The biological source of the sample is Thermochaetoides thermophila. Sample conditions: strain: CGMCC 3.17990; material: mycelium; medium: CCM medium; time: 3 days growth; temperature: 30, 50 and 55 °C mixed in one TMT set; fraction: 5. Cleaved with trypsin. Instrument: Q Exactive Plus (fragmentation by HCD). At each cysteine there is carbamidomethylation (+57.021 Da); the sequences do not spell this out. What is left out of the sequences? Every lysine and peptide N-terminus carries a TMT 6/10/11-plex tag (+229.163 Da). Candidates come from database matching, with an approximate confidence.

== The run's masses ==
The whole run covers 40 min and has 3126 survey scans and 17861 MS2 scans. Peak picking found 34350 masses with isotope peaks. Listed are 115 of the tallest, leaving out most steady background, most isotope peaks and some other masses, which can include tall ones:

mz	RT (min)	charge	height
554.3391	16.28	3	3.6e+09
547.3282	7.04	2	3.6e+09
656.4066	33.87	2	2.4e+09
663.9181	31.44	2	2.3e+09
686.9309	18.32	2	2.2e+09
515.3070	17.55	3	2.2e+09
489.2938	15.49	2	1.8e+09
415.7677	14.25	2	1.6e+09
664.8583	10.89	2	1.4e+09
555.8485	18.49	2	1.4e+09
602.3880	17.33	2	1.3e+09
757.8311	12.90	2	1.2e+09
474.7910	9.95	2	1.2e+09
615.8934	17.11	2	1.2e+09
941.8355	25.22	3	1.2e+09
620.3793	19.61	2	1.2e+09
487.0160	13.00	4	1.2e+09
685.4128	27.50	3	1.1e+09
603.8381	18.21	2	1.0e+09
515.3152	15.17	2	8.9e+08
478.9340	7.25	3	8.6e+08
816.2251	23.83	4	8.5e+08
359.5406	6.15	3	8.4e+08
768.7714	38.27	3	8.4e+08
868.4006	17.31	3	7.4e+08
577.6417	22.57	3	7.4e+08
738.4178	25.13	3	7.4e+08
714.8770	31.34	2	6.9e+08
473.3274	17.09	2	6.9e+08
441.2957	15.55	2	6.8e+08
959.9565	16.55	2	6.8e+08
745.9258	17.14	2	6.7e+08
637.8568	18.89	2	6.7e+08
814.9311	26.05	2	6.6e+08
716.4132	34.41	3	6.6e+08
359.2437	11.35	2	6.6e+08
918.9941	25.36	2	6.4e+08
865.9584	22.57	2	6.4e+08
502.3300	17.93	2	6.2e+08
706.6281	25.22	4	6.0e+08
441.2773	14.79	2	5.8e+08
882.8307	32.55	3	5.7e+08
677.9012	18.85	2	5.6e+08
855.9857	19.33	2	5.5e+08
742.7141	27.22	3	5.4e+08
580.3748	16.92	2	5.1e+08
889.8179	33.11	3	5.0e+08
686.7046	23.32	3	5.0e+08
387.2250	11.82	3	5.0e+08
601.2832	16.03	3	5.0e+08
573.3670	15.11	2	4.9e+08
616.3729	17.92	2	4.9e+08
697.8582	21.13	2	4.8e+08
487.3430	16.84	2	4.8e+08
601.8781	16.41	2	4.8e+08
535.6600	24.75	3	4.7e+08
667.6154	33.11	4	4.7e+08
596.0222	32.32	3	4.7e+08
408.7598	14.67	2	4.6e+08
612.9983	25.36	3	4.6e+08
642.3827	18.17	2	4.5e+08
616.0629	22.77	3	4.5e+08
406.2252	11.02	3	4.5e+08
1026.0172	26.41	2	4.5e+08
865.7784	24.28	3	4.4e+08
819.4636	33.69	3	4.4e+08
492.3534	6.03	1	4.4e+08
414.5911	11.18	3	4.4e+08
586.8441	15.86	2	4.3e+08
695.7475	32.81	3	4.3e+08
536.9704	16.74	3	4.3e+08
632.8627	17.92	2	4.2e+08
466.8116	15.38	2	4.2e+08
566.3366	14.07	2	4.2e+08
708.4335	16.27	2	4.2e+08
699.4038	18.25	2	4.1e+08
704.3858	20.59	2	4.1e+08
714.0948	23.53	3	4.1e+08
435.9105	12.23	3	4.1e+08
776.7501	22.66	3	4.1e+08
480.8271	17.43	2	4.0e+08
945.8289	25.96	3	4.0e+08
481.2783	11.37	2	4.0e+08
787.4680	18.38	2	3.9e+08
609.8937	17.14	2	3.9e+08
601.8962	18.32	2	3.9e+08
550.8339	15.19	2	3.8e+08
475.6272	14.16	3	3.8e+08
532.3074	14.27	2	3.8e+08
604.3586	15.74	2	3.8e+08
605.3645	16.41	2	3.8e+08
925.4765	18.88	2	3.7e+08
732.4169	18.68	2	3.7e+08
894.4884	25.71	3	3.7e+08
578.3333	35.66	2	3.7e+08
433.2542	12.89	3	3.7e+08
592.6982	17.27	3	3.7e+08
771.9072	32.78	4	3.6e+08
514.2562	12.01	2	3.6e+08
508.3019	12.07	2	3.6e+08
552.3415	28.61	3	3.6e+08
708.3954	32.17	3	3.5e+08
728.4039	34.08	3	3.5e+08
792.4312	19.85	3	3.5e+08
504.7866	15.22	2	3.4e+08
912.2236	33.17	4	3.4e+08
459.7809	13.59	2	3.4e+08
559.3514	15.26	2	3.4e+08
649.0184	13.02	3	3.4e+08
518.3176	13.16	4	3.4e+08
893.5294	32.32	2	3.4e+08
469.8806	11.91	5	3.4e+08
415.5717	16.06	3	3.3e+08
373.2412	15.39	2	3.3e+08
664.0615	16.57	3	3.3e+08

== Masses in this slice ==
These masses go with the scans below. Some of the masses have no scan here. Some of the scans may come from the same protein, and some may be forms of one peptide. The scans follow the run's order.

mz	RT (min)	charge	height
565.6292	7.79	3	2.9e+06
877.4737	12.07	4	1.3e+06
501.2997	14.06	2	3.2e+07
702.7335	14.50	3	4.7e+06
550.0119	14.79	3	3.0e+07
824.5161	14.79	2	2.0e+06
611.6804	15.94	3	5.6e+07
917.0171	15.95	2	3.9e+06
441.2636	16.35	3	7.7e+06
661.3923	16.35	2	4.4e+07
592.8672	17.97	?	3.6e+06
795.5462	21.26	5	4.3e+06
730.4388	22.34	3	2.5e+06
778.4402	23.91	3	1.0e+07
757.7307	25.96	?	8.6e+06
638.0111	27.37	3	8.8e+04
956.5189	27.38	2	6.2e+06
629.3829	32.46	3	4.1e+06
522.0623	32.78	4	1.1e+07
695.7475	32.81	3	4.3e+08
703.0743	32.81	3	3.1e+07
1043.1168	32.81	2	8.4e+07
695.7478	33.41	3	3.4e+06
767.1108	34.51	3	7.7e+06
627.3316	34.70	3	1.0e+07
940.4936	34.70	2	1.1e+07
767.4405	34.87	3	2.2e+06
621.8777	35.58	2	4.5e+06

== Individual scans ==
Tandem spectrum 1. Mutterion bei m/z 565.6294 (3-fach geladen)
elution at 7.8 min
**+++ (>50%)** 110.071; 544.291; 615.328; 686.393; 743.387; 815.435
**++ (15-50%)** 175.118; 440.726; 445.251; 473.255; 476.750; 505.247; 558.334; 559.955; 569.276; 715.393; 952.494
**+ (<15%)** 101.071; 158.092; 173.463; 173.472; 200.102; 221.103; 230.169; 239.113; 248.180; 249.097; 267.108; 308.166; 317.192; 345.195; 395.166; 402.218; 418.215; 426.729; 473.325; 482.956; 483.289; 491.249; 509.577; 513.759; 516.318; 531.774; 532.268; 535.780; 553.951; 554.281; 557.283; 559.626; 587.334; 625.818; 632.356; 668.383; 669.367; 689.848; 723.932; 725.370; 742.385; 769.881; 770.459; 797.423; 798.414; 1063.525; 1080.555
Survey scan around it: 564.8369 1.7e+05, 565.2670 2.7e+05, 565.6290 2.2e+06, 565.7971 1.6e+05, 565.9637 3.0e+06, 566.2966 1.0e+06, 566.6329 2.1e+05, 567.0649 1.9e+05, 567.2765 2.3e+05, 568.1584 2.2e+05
Proposed peptide: DGAAAQHEQLQAAR - very high, 99%
Protein: Uncharacterized protein (CTHT_0001120, G0RYZ5, Chaetomium thermophilum)
Ions assigned:
743.387	b(6)
815.435	y(7)
110.071	imm H
686.393	y(6)
544.291	b(4)
615.328	b(5)
952.494	y(8)
505.247	b(8)++
476.750	y(8)++
559.955	parent-NH3+++
558.334	y(5)
569.276	b(9)++
175.118	y(1)
440.726	b(7)++
445.251	y(4)
473.255	b(3)
715.393	a(6)
669.367	y(6)-NH3
625.818	b(10)++
559.626	parent-H2O+++
797.423	y(7)-H2O
317.192	y(3)
587.334	a(5)
267.108	int(HE)
249.097	int(HE-H2O)
230.169	tag ion
798.414	y(7)-NH3
532.268	y(9)-NH3++
689.848	b(11)++
101.071	imm Q
158.092	y(1)-NH3
725.370	b(12)++
1063.525	y(9)-NH3
239.113	int(HE-CO)
531.774	y(9)-H2O++
200.102	int(AQ)
1080.555	y(9)
345.195	b(1)
395.166	int(QHE)
402.218	b(2)

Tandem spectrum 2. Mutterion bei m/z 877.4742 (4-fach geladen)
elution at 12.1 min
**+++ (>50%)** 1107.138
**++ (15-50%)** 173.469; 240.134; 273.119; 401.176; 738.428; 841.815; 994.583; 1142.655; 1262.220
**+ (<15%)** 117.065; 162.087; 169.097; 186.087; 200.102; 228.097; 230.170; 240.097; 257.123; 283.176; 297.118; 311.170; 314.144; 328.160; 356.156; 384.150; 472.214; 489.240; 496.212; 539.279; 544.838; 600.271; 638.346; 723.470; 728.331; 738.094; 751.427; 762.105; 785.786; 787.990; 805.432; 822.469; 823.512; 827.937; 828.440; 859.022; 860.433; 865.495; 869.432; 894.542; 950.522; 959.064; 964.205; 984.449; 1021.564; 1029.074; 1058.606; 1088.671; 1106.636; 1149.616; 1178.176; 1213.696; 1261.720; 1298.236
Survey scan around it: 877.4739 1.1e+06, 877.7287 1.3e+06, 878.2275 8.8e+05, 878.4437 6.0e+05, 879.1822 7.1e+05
Proposed peptide: unknown

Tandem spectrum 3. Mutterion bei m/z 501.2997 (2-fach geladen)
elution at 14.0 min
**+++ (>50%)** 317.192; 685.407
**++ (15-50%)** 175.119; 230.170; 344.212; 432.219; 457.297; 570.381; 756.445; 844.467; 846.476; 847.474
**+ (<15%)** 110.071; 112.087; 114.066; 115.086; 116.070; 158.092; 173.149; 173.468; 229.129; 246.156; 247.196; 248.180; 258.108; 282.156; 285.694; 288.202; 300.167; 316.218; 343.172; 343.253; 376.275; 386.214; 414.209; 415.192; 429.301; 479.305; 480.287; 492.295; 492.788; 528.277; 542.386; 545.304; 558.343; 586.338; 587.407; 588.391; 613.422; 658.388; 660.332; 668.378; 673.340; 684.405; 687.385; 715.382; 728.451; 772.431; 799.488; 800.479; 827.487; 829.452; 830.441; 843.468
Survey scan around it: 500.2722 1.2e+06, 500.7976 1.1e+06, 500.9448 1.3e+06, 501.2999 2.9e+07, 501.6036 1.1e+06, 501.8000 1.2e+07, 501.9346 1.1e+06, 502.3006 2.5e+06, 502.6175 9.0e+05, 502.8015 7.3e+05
Proposed peptide: NILN[Deamidated]AAR - very high, 99%
Protein: ATP synthase subunit 4 (CTHT_0003360, G0RZL3, Chaetomium thermophilum)
Ions assigned:
317.192	y(3)
685.407	b(4)
175.119	y(1)
457.297	b(2)
432.219	y(4)
570.381	b(3)
756.445	b(5)
344.212	b(1)
230.170	tag ion
158.092	y(1)-NH3
429.301	a(2)
229.129	y(2)-NH3
492.788	parent-NH3++
827.487	b(6)
545.304	y(5)
415.192	y(4)-NH3
658.388	y(6)
492.295	parent-H2O++
300.167	y(3)-NH3
246.156	y(2)
112.087	imm R-NH3
316.218	a(1)
414.209	y(4)-H2O
799.488	a(6)
668.378	b(4)-NH3
728.451	a(5)
542.386	a(3)
528.277	y(5)-NH3
258.108	int(N[Deamidated]AA)

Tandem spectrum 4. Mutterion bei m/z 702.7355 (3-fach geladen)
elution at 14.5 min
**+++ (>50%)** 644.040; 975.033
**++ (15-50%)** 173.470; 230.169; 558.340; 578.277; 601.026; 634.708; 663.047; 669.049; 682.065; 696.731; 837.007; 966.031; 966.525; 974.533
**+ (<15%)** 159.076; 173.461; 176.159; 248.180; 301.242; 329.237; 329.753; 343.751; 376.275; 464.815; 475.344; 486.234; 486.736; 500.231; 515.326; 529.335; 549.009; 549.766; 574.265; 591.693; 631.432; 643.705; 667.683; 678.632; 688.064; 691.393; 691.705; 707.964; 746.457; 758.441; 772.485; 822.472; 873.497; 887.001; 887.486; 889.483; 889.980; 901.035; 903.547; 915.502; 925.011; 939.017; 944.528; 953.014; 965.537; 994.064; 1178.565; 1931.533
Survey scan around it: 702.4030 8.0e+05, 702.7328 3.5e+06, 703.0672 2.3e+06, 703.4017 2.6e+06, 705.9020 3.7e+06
Proposed peptide: VKLEEKEEQEGT - very high, 99%
Protein: Uncharacterized protein (CTHT_0001120, G0RYZ5, Chaetomium thermophilum)
Ions assigned:
696.731	parent-H2O+++
230.169	tag ion
837.007	b(8)++
901.035	b(9)++
889.980	y(11)++ isotope
464.815	b(4)++
889.483	y(11)++
529.335	b(5)++
343.751	b(2)++
159.076	y(2)-H2O
772.485	b(7)++
1178.565	y(8)
329.237	b(1)
301.242	a(1)
994.064	b(11)++
707.964	b(6)++

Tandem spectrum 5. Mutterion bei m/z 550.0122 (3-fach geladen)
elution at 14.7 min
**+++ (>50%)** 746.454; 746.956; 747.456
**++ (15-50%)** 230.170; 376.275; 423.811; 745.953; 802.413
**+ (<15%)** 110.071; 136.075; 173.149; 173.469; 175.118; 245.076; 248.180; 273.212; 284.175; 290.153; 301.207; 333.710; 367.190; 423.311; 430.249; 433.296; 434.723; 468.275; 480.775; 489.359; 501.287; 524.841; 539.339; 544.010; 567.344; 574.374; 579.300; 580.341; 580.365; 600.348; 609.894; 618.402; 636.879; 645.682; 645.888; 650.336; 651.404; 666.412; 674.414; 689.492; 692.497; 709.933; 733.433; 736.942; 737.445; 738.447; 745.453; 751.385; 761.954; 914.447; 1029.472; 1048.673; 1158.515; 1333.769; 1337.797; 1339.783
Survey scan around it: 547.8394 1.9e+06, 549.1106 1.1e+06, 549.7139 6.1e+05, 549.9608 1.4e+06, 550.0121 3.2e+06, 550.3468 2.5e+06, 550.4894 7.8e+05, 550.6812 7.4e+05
Proposed peptide: AEAVSDKIK - very high, 99%
Protein: ATP synthase subunit delta, mitochondrial (CTHT_0024170, G0S5B0, Chaetomium thermophilum)
Ions assigned:
376.275	y(1)
423.811	y(3)++
230.170	tag ion
802.413	b(6)
489.359	y(2)
674.414	y(8)++
430.249	b(2)
609.894	y(7)++
636.879	b(8)++
501.287	b(3)
524.841	y(5)++
544.010	parent-H2O+++
301.207	b(1)
600.348	b(4)
580.341	b(7)++
574.374	y(6)++
1048.673	y(5)
273.212	a(1)

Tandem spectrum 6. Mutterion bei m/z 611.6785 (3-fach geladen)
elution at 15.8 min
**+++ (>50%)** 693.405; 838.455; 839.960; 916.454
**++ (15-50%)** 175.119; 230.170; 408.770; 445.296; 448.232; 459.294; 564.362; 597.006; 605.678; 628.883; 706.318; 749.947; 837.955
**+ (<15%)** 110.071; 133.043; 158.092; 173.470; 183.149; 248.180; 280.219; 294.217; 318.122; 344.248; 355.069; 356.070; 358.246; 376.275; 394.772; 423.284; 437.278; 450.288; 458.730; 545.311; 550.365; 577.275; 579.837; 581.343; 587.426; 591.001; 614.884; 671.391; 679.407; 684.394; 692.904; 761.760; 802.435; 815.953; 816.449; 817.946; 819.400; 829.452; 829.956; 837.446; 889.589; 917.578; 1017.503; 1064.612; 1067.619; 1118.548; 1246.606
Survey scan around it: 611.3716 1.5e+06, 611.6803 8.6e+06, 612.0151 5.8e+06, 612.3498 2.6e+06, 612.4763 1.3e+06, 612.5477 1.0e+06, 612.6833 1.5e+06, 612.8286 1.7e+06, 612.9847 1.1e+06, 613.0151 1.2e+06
Proposed peptide: KQTTPIEELCR - very high, 99%
Protein: non-specific serine/threonine protein kinase (CTHT_0045140, G0S9A6, Chaetomium thermophilum)
Ions assigned:
693.405	b(8)++
916.454	y(7)
459.294	b(4)++
628.883	b(7)++
408.770	b(3)++
230.170	tag ion
175.119	y(1)
564.362	b(6)++
706.318	y(5)
605.678	parent-H2O+++
448.232	y(3)
749.947	b(9)++
577.275	y(4)
358.246	b(2)++
318.122	y(2)-NH3
1017.503	y(8)
294.217	b(1)++
1118.548	y(9)
819.400	y(6)
829.956	b(10)++
917.578	b(4)
1246.606	y(10)
450.288	b(4)-H2O++
133.043	imm C(cam)
587.426	b(1)
458.730	y(7)++
158.092	y(1)-NH3
889.589	a(4)
684.394	b(8)-H2O++

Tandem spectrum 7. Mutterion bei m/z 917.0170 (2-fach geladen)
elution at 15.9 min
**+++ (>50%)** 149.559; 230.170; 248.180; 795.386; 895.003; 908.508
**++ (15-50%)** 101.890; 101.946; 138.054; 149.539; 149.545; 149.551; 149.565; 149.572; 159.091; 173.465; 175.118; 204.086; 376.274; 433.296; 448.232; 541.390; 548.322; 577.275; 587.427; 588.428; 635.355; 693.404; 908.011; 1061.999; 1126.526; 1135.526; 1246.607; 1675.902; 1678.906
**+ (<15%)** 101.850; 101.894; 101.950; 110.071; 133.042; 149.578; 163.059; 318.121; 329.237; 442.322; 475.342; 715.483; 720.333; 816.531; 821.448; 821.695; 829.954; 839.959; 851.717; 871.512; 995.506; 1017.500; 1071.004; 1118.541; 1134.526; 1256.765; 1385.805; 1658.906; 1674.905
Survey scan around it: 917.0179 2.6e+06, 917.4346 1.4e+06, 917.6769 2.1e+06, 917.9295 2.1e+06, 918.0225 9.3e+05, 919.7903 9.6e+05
Same neutral mass as scan 6, at another charge and at about the same time. The peaks in common include that scan's b(8)++, b(10)++, y(1), y(3), y(4), y(8), y(9) and y(10).
Proposed peptide: KQTTPIEELCR - very high, 99%
Protein: non-specific serine/threonine protein kinase (CTHT_0045140, G0S9A6, Chaetomium thermophilum)
Ions assigned:
230.170	tag ion
908.508	parent-NH3++
693.404	b(8)++
175.118	y(1)
448.232	y(3)
908.011	parent-H2O++
587.427	b(1)
1246.607	y(10)
577.275	y(4)
1118.541	y(9)
1256.765	b(7)
1385.805	b(8)
1017.500	y(8)
816.531	b(3)
715.483	b(2)
318.121	y(2)-NH3
821.448	b(10)-NH3++
1658.906	b(10)
133.042	imm C(cam)
829.954	b(10)++

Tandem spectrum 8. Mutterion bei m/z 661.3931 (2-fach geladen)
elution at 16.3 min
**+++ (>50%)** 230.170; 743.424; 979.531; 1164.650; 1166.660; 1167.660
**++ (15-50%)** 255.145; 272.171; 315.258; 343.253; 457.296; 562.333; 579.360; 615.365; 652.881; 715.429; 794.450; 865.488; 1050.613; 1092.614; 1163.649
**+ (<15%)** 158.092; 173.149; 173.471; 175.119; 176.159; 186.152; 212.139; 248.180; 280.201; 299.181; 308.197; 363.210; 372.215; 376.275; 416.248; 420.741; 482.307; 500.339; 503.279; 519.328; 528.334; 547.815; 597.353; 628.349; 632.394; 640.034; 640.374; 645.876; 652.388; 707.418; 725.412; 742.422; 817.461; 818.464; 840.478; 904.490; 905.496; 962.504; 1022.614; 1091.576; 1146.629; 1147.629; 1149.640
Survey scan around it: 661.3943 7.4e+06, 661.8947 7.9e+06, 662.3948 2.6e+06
Proposed peptide: LNASQPPLPR - very high, 99%
Protein: non-specific serine/threonine protein kinase (CTHT_0045140, G0S9A6, Chaetomium thermophilum)
Ions assigned:
743.424	b(5)
230.170	tag ion
979.531	y(9)
579.360	y(5)
255.145	y(2)-NH3
343.253	b(1)
562.333	y(5)-NH3
652.881	parent-NH3++
1050.613	b(8)
615.365	b(4)
794.450	y(7)
865.488	y(8)
715.429	a(5)
315.258	a(1)
457.296	b(2)
272.171	y(2)
725.412	b(5)-H2O
528.334	b(3)
175.119	y(1)
308.197	int(PPL)
500.339	a(3)
652.388	parent-H2O++
1022.614	a(8)
597.353	b(4)-H2O
707.418	y(6)
482.307	y(4)
840.478	b(6)
962.504	y(9)-NH3
158.092	y(1)-NH3

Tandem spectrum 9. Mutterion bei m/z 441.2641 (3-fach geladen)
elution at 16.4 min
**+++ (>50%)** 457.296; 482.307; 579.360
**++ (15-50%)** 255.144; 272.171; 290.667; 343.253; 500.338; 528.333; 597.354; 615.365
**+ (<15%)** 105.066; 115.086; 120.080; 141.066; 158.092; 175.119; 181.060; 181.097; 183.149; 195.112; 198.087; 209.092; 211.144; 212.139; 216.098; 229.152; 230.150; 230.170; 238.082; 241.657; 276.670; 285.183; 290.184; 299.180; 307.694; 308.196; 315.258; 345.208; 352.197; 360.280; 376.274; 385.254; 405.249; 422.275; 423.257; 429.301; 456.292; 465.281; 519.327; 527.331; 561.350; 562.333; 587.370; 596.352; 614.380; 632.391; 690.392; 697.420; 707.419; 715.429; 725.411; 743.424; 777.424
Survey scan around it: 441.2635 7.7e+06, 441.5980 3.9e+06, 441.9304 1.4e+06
Same neutral mass as scan 8, at another charge and at about the same time. Recurring here: that scan's b(3), b(4), b(5), y(1), y(2), y(4), y(5) and y(6).
Proposed peptide: LNASQPPLPR - very high, 99%
Protein: non-specific serine/threonine protein kinase (CTHT_0045140, G0S9A6, Chaetomium thermophilum)
Ions assigned:
579.360	y(5)
482.307	y(4)
457.296	b(2)
528.333	b(3)
597.354	b(4)-H2O
615.365	b(4)
343.253	b(1)
255.144	y(2)-NH3
500.338	a(3)
272.171	y(2)
290.184	y(5)++
690.392	y(6)-NH3
230.170	tag ion
743.424	b(5)
587.370	a(4)
562.333	y(5)-NH3
715.429	a(5)
308.196	int(PPL)
175.119	y(1)
241.657	y(4)++
315.258	a(1)
385.254	y(3)
429.301	a(2)
183.149	int(PL-CO)
707.419	y(6)
725.411	b(5)-H2O
211.144	int(PL)
465.281	y(4)-NH3
195.112	int(PP)
405.249	int(PPLP)
198.087	int(SQ-H2O)
158.092	y(1)-NH3
216.098	int(SQ)
777.424	y(7)-NH3

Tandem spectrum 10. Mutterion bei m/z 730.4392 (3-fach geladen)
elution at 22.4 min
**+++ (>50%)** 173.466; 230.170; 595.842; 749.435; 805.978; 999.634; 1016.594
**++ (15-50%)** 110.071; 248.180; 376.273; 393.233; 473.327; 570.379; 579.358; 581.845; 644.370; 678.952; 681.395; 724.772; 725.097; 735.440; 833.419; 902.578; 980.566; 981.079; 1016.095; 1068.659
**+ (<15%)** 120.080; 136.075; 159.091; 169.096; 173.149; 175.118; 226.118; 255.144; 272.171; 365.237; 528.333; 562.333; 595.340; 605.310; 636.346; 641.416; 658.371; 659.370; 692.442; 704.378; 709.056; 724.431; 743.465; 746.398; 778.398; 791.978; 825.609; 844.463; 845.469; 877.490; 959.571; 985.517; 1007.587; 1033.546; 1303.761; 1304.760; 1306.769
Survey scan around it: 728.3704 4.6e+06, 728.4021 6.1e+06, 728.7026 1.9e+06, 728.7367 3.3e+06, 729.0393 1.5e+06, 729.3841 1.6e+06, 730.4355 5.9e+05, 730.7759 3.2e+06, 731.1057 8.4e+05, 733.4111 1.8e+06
Proposed peptide: SSNSVEKPPILPPIPR - very high, 99%
Protein: Uncharacterized protein (CTHT_0001120, G0RYZ5, Chaetomium thermophilum)
Ions assigned:
595.842	b(7)++
999.634	y(9)
230.170	tag ion
805.978	b(11)++
749.435	b(10)++
579.358	y(5)
833.419	b(6)
902.578	y(8)
678.952	y(10)++
724.772	parent-NH3+++
644.370	b(8)++
255.144	y(2)-NH3
272.171	y(2)
959.571	b(14)++
175.118	y(1)
692.442	y(6)
704.378	b(5)
724.431	parent-H2O+++
605.310	b(4)
743.465	y(11)++
562.333	y(5)-NH3

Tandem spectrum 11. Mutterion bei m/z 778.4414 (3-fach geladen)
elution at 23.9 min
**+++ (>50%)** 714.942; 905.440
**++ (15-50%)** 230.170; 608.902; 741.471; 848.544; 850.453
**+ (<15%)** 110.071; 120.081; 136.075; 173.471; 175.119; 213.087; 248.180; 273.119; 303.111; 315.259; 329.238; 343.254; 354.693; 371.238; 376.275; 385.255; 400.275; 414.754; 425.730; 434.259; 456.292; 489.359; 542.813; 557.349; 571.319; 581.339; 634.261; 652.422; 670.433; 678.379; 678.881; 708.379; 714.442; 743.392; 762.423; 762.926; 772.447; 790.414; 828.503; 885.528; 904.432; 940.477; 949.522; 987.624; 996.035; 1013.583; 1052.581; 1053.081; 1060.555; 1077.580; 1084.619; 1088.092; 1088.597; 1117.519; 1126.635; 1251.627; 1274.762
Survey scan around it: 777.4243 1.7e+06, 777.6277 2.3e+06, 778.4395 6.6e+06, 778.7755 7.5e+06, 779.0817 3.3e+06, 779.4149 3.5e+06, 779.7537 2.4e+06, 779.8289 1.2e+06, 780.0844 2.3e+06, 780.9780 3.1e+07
Proposed peptide: LGSSSEDPDLVRPVYLK - very high, 99%
Protein: non-specific serine/threonine protein kinase (CTHT_0041130, G0SA62, Chaetomium thermophilum)
Ions assigned:
714.942	y(10)++
905.440	b(7)
608.902	y(8)++
230.170	tag ion
848.544	y(5)
1117.519	b(9)
376.275	y(1)
996.035	y(16)++
743.392	b(12)++
343.254	b(1)
762.423	a(6)
790.414	b(6)
652.422	y(3)
315.259	a(1)
489.359	y(2)
213.087	int(DP)
136.075	imm Y
581.339	int(PDLVR)
400.275	b(2)
987.624	y(6)-NH3

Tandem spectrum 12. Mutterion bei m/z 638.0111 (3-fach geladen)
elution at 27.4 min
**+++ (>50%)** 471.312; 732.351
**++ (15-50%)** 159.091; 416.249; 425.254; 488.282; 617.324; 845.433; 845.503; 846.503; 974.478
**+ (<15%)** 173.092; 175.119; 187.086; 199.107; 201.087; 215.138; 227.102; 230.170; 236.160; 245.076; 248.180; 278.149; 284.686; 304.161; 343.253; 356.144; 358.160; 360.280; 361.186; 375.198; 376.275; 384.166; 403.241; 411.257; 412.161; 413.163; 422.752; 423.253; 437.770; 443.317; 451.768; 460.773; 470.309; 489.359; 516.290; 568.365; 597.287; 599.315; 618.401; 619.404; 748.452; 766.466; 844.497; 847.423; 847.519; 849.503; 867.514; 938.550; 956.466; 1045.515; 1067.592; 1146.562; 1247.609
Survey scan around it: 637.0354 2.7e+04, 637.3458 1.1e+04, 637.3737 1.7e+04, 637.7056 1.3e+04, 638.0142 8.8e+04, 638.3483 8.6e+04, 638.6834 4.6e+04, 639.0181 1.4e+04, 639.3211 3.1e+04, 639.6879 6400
Proposed peptide: LQPPTTAEIDELAER - very high, 99%
Protein: V-type proton ATPase subunit a (CTHT_0006730, G0RYH7, Chaetomium thermophilum)
Ions assigned:
471.312	b(2)
732.351	y(6)
845.433	y(7)
617.324	y(5)
974.478	y(8)
488.282	y(4)
1067.592	b(8)
1045.515	y(9)
175.119	y(1)
766.466	b(5)
375.198	y(3)
748.452	b(5)-H2O
343.253	b(1)
849.503	b(6)-H2O
867.514	b(6)
1146.562	y(10)
938.550	b(7)
201.087	int(AE)
173.092	int(TA)
230.170	tag ion
956.466	y(8)-H2O
597.287	int(PPTTAE)
568.365	b(3)
304.161	y(2)
443.317	a(2)
599.315	y(5)-H2O
358.160	int(EID)
245.076	int(DE)
199.107	int(PT)
1247.609	y(11)

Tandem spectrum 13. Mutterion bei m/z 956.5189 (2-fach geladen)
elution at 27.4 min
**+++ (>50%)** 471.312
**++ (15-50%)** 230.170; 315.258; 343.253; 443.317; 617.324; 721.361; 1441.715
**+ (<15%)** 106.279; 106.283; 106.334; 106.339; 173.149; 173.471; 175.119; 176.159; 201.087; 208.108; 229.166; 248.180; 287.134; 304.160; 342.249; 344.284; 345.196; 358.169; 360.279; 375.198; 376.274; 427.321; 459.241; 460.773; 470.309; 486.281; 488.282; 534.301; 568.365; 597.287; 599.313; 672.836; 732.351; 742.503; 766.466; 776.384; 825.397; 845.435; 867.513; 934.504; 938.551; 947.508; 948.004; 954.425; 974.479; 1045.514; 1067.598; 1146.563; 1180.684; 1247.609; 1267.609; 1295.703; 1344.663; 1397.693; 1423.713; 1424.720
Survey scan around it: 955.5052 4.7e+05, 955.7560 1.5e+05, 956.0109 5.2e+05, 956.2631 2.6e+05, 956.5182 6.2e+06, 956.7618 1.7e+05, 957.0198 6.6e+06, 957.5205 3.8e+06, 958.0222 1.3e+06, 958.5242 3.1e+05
Same neutral mass as scan 12, in a different charge state and at about the same time. Shared peaks include that scan's y(4), y(5), y(6), y(7), y(8), y(9), y(10) and y(11).
Proposed peptide: LQPPTTAEIDELAER - high, 90%
Protein: V-type proton ATPase subunit a (CTHT_0006730, G0RYH7, Chaetomium thermophilum)
Ions assigned:
471.312	b(2)
343.253	b(1)
1441.715	y(13)
617.324	y(5)
230.170	tag ion
721.361	y(13)++
443.317	a(2)
315.258	a(1)
948.004	parent-NH3++
175.119	y(1)
1344.663	y(12)
488.282	y(4)
845.435	y(7)
1067.598	b(8)
1295.703	b(10)
947.508	parent-H2O++
1045.514	y(9)
1146.563	y(10)
732.351	y(6)
1247.609	y(11)
776.384	y(14)-H2O++
568.365	b(3)
974.479	y(8)
938.551	b(7)
672.836	y(12)++
597.287	int(PPTTAE)
867.513	b(6)
766.466	b(5)
375.198	y(3)
358.169	y(3)-NH3
201.087	int(AE)
1180.684	b(9)
599.313	y(5)-H2O
287.134	y(2)-NH3
1423.713	y(13)-H2O
304.160	y(2)

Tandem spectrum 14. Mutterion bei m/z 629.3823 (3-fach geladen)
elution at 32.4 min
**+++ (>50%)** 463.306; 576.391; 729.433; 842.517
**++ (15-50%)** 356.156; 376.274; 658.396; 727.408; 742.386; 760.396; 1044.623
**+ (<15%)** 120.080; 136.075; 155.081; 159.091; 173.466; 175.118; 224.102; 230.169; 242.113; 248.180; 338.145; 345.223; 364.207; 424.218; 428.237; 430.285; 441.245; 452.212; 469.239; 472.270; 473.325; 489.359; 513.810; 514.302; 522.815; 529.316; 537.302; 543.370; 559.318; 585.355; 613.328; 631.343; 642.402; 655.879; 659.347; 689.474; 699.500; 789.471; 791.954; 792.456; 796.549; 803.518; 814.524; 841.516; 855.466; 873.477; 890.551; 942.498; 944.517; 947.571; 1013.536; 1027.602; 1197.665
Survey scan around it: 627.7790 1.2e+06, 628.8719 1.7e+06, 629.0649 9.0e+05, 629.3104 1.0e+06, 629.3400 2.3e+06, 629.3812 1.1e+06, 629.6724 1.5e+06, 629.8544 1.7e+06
Proposed peptide: SIIDALPGSNLLSK - very high, 99%
Protein: ATP synthase subunit 4 (CTHT_0003360, G0RZL3, Chaetomium thermophilum)
Ions assigned:
842.517	b(6)
729.433	b(5)
463.306	y(2)
576.391	y(3)
658.396	b(4)
376.274	y(1)
356.156	int(PGSN)
1044.623	y(8)
469.239	int(PGSNL)
522.815	y(8)++
689.474	y(4)
814.524	a(6)
230.169	tag ion
155.081	int(PG)
514.302	y(8)-NH3++
242.113	int(PGS)
803.518	y(5)
543.370	b(3)
947.571	y(7)
430.285	b(2)
1027.602	y(8)-NH3
890.551	y(6)
1197.665	b(10)
224.102	int(PGS-H2O)
513.810	y(8)-H2O++

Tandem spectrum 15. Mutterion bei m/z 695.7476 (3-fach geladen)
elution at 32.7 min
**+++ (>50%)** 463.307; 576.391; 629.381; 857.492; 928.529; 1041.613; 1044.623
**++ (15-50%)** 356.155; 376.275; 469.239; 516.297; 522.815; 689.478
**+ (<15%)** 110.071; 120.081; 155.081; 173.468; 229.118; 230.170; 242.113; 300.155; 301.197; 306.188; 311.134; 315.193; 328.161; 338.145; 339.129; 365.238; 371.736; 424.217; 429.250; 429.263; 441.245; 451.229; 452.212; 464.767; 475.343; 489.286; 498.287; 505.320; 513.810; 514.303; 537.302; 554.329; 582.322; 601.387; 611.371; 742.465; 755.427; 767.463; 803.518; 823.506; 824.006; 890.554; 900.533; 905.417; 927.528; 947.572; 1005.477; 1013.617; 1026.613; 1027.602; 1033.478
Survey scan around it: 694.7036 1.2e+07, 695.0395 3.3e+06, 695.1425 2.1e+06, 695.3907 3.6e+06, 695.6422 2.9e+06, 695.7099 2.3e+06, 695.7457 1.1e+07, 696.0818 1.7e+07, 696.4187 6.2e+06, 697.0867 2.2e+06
Compared with scan 14, the neutral mass is about 199.10 Da heavier. Recurring here: scan 14's y(2), y(3), y(4), y(5), y(6), y(7), y(8) and y(8)++. Moved by the same mass: scan 14's b(2) to 629.381 (b(4) here), b(3) to 742.465 (b(5) here), b(4) to 857.492 (b(6) here), b(5) to 928.529 (b(7) here), b(6) to 1041.613 (b(8) here).
Proposed peptide: AQSIIDALPGSNLLSK - very high, 99%
Protein: ATP synthase subunit 4 (CTHT_0003360, G0RZL3, Chaetomium thermophilum)
Ions assigned:
928.529	b(7)
1044.623	y(8)
463.307	y(2)
576.391	y(3)
857.492	b(6)
1041.613	b(8)
629.381	b(4)
376.275	y(1)
522.815	y(8)++
516.297	b(3)
469.239	int(PGSNL)
689.478	y(4)
356.155	int(PGSN)
229.118	int(ID)
742.465	b(5)
947.572	y(7)
230.170	tag ion
803.518	y(5)
1027.602	y(8)-NH3
242.113	int(PGS)
1013.617	a(8)
514.303	y(8)-NH3++
890.554	y(6)
155.081	int(PG)
601.387	a(4)
498.287	b(3)-H2O
582.322	int(PGSNLL)
1026.613	y(8)-H2O
429.263	b(2)
611.371	b(4)-H2O
513.810	y(8)-H2O++
900.533	a(7)
300.155	int(IDA)

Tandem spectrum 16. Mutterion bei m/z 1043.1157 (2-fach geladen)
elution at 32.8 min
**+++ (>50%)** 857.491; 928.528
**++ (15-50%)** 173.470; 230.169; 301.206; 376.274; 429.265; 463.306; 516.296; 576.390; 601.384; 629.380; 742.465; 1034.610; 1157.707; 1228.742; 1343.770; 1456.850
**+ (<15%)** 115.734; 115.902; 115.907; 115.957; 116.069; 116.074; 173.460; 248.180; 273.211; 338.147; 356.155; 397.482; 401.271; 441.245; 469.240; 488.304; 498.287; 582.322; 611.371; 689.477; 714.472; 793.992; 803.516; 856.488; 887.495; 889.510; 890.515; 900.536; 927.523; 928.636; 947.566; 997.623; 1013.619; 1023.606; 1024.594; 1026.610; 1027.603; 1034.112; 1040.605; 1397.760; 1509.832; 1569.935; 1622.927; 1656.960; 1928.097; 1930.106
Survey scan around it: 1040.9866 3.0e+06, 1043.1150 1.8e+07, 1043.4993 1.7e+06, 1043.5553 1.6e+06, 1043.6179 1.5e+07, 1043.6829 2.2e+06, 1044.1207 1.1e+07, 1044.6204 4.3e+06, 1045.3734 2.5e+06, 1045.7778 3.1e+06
The same neutral mass as scan 15, in a different charge state and at about the same time. Recurring here: that scan's b(6), b(7), y(1), y(2), y(3), y(4), y(5) and y(7).
Proposed peptide: AQSIIDALPGSNLLSK - very high, 99%
Protein: ATP synthase subunit 4 (CTHT_0003360, G0RZL3, Chaetomium thermophilum)
Ions assigned:
857.491	b(6)
928.528	b(7)
629.380	b(4)
230.169	tag ion
1228.742	y(10)
516.296	b(3)
742.465	b(5)
463.306	y(2)
429.265	b(2)
1343.770	y(11)
1034.610	parent-NH3++
376.274	y(1)
1157.707	y(9)
301.206	b(1)
576.390	y(3)
601.384	a(4)
1456.850	y(12)
1034.112	parent-H2O++
947.566	y(7)
273.211	a(1)
689.477	y(4)
803.516	y(5)
1027.603	y(8)-NH3
469.240	int(PGSNL)
611.371	b(4)-H2O
1656.960	y(14)
1026.610	y(8)-H2O
1622.927	b(14)
401.271	a(2)
488.304	a(3)
1569.935	y(13)
498.287	b(3)-H2O
582.322	int(PGSNLL)
1509.832	b(13)
1023.606	b(8)-H2O
714.472	a(5)
900.536	a(7)
356.155	int(PGSN)
1024.594	b(8)-NH3

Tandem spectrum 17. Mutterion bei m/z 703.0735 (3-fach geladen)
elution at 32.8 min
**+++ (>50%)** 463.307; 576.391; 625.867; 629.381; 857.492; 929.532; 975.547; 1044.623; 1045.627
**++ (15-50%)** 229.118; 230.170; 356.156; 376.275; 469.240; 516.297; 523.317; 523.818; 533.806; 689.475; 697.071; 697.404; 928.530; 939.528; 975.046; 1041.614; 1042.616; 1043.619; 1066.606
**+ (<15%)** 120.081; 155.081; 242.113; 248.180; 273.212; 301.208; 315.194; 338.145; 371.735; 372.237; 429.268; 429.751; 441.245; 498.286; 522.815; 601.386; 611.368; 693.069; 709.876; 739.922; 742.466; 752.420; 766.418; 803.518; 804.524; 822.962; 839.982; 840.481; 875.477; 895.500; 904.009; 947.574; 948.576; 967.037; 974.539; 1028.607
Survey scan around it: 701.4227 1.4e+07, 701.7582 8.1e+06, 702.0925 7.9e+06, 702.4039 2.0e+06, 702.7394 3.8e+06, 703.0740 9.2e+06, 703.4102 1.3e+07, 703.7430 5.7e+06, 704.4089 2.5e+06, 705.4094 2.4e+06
Proposed peptide: unknown

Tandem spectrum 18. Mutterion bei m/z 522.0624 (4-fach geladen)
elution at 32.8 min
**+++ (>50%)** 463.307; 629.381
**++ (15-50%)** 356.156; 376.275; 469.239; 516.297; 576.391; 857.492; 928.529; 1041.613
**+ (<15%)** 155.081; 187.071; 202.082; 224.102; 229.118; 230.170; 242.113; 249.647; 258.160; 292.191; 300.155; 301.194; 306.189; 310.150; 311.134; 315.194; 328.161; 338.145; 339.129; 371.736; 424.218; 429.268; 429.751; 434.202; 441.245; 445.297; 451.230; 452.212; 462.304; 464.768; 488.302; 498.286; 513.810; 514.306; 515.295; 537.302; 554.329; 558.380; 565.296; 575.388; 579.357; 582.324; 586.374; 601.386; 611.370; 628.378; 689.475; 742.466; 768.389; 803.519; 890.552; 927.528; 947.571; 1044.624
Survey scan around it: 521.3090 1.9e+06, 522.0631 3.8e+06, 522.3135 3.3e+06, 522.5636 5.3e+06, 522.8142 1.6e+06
Same neutral mass as scan 15, in a different charge state and at about the same time. Shared peaks include scan 15's y(1), y(2), y(3), y(4), y(5), y(6), y(7) and y(8).
Proposed peptide: AQSIIDALPGSNLLSK - very high, 99%
Protein: ATP synthase subunit 4 (CTHT_0003360, G0RZL3, Chaetomium thermophilum)
Ions assigned:
463.307	y(2)
629.381	b(4)
576.391	y(3)
516.297	b(3)
928.529	b(7)
857.492	b(6)
1041.613	b(8)
469.239	int(PGSNL)
376.275	y(1)
356.156	int(PGSN)
498.286	b(3)-H2O
229.118	int(ID)
429.268	b(2)
601.386	a(4)
689.475	y(4)
1044.624	y(8)
742.466	b(5)
300.155	int(IDA)
155.081	int(PG)
242.113	int(PGS)
611.370	b(4)-H2O
947.571	y(7)
230.170	tag ion
514.306	y(8)-NH3++
582.324	int(PGSNLL)
513.810	y(8)-H2O++
488.302	a(3)
803.519	y(5)
558.380	y(3)-H2O
224.102	int(PGS-H2O)
890.552	y(6)
187.071	int(DA)
579.357	y(9)++
202.082	int(SN)
445.297	y(2)-H2O

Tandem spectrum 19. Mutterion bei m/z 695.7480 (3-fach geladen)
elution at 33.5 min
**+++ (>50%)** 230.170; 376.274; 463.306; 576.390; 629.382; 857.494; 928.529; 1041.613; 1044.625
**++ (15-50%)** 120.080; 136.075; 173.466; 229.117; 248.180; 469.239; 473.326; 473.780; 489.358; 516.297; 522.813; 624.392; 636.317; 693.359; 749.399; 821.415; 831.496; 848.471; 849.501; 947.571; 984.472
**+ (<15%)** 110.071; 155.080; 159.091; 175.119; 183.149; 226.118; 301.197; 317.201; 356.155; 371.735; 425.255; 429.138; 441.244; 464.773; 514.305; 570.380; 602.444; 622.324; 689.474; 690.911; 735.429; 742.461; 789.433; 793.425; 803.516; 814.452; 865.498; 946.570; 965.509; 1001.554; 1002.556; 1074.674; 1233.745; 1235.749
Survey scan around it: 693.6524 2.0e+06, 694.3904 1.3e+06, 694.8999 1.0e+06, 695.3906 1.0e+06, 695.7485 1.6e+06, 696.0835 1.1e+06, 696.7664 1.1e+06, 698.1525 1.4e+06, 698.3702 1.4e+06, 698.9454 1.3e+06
Same precursor as scan 15. Recurring here: that scan's y(1), y(2), y(3), y(4), y(5), y(7), y(8) and y(8)++.
Proposed peptide: AQSIIDALPGSNLLSK - very high, 99%
Protein: ATP synthase subunit 4 (CTHT_0003360, G0RZL3, Chaetomium thermophilum)
Ions assigned:
376.274	y(1)
928.529	b(7)
1044.625	y(8)
576.390	y(3)
857.494	b(6)
1041.613	b(8)
463.306	y(2)
629.382	b(4)
230.170	tag ion
522.813	y(8)++
469.239	int(PGSNL)
229.117	int(ID)
947.571	y(7)
516.297	b(3)
689.474	y(4)
356.155	int(PGSN)
742.461	b(5)
155.080	int(PG)
803.516	y(5)
514.305	y(8)-NH3++

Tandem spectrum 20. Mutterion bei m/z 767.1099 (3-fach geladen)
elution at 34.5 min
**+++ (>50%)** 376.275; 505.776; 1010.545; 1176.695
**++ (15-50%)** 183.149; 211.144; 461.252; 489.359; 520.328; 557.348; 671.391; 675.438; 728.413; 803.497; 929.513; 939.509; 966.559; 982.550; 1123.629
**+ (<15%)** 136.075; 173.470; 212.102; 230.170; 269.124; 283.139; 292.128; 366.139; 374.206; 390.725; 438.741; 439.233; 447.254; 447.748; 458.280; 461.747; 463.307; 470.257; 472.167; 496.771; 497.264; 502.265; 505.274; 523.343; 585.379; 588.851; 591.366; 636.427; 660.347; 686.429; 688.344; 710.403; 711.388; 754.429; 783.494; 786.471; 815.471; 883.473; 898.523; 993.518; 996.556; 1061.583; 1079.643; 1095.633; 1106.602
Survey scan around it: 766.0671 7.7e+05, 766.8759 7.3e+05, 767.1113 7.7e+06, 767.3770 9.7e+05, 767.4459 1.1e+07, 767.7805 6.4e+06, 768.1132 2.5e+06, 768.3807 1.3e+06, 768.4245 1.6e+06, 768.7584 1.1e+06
Proposed peptide: IDVNGPNAIPLYQWLK - very high, 99%
Protein: Glutathione peroxidase (CTHT_0029180, G0S830, Chaetomium thermophilum)
Ions assigned:
1176.695	y(7)
1010.545	b(8)
376.275	y(1)
675.438	y(3)
1123.629	b(9)
489.359	y(2)
728.413	b(5)
671.391	b(4)
803.497	y(4)
966.559	y(5)
211.144	int(IP)
939.509	b(7)
557.348	b(3)
183.149	int(IP-CO)
982.550	a(8)
588.851	y(7)++
458.280	b(2)
502.265	int(PLYQ)
230.170	tag ion
136.075	imm Y
212.102	int(PN)
374.206	int(PLY)
711.388	b(5)-NH3
269.124	int(NGP)
292.128	int(YQ)
1079.643	y(6)
1095.633	a(9)
993.518	b(8)-NH3
688.344	int(PLYQW)
1106.602	b(9)-NH3
710.403	b(5)-H2O
283.139	int(PNA)

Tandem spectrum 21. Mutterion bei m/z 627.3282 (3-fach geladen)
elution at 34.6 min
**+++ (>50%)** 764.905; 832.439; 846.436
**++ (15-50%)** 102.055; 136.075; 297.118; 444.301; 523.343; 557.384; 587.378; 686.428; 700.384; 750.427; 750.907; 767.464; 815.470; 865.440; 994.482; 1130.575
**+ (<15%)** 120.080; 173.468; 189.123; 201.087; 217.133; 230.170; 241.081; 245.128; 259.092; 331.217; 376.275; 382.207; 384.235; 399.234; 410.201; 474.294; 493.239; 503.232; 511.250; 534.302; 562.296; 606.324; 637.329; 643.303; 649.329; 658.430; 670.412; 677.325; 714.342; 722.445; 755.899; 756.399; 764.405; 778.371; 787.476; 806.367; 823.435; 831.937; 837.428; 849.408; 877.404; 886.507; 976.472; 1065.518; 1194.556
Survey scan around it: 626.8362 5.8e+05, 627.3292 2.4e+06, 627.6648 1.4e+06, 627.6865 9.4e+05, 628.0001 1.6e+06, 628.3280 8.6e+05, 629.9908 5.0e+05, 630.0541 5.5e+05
Proposed peptide: TLLEEAEDLREYIG - high, 90%
Protein: V-type proton ATPase subunit a (CTHT_0006730, G0RYH7, Chaetomium thermophilum)
Ions assigned:
764.905	b(11)++
846.436	b(12)++
686.428	b(4)
136.075	imm Y
557.384	b(3)
815.470	b(5)
444.301	b(2)
1130.575	b(8)
865.440	y(7)
700.384	b(10)++
994.482	y(8)
102.055	imm E
189.123	y(2)
886.507	b(6)
1065.518	y(9)
562.296	int(LREY)
637.329	y(5)
331.217	b(1)
230.170	tag ion
787.476	a(5)
399.234	int(LRE)
259.092	int(EE)
201.087	int(EA)
658.430	a(4)
976.472	y(8)-H2O
837.428	b(12)-H2O++
756.399	b(11)-NH3++
241.081	int(EE-H2O)
755.899	b(11)-H2O++
1194.556	y(10)

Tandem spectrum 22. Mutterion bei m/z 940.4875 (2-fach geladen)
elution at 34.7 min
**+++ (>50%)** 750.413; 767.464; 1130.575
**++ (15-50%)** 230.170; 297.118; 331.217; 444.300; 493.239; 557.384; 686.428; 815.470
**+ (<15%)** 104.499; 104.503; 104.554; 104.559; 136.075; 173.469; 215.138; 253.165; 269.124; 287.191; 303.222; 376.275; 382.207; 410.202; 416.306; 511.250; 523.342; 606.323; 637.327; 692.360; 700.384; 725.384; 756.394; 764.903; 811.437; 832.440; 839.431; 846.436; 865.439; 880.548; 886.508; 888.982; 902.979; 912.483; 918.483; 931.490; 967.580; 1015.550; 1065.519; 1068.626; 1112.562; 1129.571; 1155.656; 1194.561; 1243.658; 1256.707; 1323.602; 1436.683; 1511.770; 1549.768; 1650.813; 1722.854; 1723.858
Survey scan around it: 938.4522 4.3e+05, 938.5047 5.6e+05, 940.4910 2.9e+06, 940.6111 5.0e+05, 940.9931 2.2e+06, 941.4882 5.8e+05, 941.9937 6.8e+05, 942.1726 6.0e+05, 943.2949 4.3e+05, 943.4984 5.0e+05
Same neutral mass as scan 21, at another charge and at about the same time. The peaks in common include scan 21's b(8), b(10)++, b(11)++, b(12)++, y(5), y(7), y(9) and y(10).
Proposed peptide: TLLEEAEDLREYIG - high, 90%
Protein: V-type proton ATPase subunit a (CTHT_0006730, G0RYH7, Chaetomium thermophilum)
Ions assigned:
750.413	y(6)
1130.575	b(8)
230.170	tag ion
444.300	b(2)
815.470	b(5)
331.217	b(1)
686.428	b(4)
557.384	b(3)
1323.602	y(11)
846.436	b(12)++
931.490	parent-H2O++
1436.683	y(12)
1065.519	y(9)
1015.550	b(7)
886.508	b(6)
902.979	b(13)++
1194.561	y(10)
700.384	b(10)++
1549.768	y(13)
764.903	b(11)++
865.439	y(7)
303.222	a(1)
136.075	imm Y
416.306	a(2)
1112.562	b(8)-H2O
637.327	y(5)
1511.770	b(11)-NH3
756.394	b(11)-NH3++
1243.658	b(9)

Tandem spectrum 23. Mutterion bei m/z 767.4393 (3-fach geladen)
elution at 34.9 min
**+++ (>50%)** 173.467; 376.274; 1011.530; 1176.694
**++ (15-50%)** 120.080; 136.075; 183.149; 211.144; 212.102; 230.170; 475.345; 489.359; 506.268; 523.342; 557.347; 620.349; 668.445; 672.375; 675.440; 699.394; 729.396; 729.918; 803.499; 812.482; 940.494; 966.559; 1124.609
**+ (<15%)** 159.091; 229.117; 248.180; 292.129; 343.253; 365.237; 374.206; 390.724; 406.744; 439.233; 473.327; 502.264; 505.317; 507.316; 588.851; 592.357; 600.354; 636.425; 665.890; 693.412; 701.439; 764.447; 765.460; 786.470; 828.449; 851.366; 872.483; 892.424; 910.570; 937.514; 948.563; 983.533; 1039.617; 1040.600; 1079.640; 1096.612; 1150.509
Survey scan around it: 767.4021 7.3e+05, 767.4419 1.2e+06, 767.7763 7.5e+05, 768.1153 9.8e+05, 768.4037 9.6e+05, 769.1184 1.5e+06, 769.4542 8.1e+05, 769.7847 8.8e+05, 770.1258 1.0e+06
Against scan 20, the neutral mass is about 0.99 Da heavier. Shared peaks include scan 20's y(1), y(2), y(3), y(4), y(5), y(6), y(7) and y(7)++. Shifted by that mass: scan 20's b(4) to 672.375, b(5) to 729.396, b(7) to 940.494, b(8) to 1011.530, b(9) to 1124.609.
Proposed peptide: IDVN[Deamidated]GPNAIPLYQWLK - very high, 99%
Protein: Glutathione peroxidase (CTHT_0029180, G0S830, Chaetomium thermophilum)
Ions assigned:
376.274	y(1)
1176.694	y(7)
1011.530	b(8)
489.359	y(2)
672.375	b(4)
1124.609	b(9)
729.396	b(5)
675.440	y(3)
230.170	tag ion
211.144	int(IP)
136.075	imm Y
966.559	y(5)
803.499	y(4)
183.149	int(IP-CO)
557.347	b(3)
212.102	int(PN)
940.494	b(7)
159.091	imm W
872.483	y(13)++
588.851	y(7)++
983.533	a(8)
374.206	int(PLY)
502.264	int(PLYQ)
1096.612	a(9)
343.253	b(1)
292.129	int(YQ)
1079.640	y(6)

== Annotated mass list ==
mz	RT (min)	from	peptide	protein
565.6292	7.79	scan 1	DGAAAQHEQLQAAR	Uncharacterized protein (G0RYZ5)
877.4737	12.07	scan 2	unlabelled	-
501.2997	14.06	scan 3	NILN[Deamidated]AAR	ATP synthase subunit 4 (G0RZL3)
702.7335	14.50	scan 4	VKLEEKEEQEGT	Uncharacterized protein (G0RYZ5)
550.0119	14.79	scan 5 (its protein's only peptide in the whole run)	AEAVSDKIK	ATP synthase subunit delta, mitochondrial (G0S5B0) (rests on one peptide)
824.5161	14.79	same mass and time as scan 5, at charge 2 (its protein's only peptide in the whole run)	AEAVSDKIK	ATP synthase subunit delta, mitochondrial (G0S5B0) (rests on one peptide)
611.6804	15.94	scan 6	KQTTPIEELCR	non-specific serine/threonine protein kinase (G0S9A6)
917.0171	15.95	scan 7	KQTTPIEELCR	non-specific serine/threonine protein kinase (G0S9A6)
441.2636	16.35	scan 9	LNASQPPLPR	non-specific serine/threonine protein kinase (G0S9A6)
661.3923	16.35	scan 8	LNASQPPLPR	non-specific serine/threonine protein kinase (G0S9A6)
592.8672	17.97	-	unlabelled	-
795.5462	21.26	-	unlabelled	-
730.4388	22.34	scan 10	SSNSVEKPPILPPIPR	Uncharacterized protein (G0RYZ5)
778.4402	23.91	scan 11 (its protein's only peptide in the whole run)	LGSSSEDPDLVRPVYLK	non-specific serine/threonine protein kinase (G0SA62) (rests on one peptide)
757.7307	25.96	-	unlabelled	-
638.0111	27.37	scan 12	LQPPTTAEIDELAER	V-type proton ATPase subunit a (G0RYH7)
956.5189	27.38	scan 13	LQPPTTAEIDELAER	V-type proton ATPase subunit a (G0RYH7)
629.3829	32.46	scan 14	SIIDALPGSNLLSK	ATP synthase subunit 4 (G0RZL3)
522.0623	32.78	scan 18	AQSIIDALPGSNLLSK	ATP synthase subunit 4 (G0RZL3)
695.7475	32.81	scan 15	AQSIIDALPGSNLLSK	ATP synthase subunit 4 (G0RZL3)
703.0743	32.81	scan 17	unlabelled	-
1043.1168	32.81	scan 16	AQSIIDALPGSNLLSK	ATP synthase subunit 4 (G0RZL3)
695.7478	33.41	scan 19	AQSIIDALPGSNLLSK	ATP synthase subunit 4 (G0RZL3)
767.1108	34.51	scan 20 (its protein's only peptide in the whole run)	IDVNGPNAIPLYQWLK	Glutathione peroxidase (G0S830) (rests on one peptide)
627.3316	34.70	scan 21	TLLEEAEDLREYIG	V-type proton ATPase subunit a (G0RYH7)
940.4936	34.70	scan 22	TLLEEAEDLREYIG	V-type proton ATPase subunit a (G0RYH7)
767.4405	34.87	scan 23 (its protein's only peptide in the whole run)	IDVN[Deamidated]GPNAIPLYQWLK	Glutathione peroxidase (G0S830) (rests on one peptide)
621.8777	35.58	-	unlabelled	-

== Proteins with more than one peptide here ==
- Scans 1, 4 and 10: 3 peptides of Uncharacterized protein (CTHT_0001120, G0RYZ5, Chaetomium thermophilum). These scans cover residues 27-40, 52-67 and 1100-1111 of its 1111 residues.
- Scans 3, 14, 15, 16, 18 and 19: 3 peptides of ATP synthase subunit 4 (CTHT_0003360, G0RZL3, Chaetomium thermophilum). These scans cover residues 51-66 and 126-132 of its 247 residues.
- Scans 6, 7, 8 and 9: 2 peptides of non-specific serine/threonine protein kinase (CTHT_0045140, G0S9A6, Chaetomium thermophilum). These scans cover residues 224-234 and 336-345 of its 444 residues.
- Scans 12, 13, 21 and 22: 2 peptides of V-type proton ATPase subunit a (CTHT_0006730, G0RYH7, Chaetomium thermophilum). These scans cover residues 93-107 and 865-878 of its 878 residues.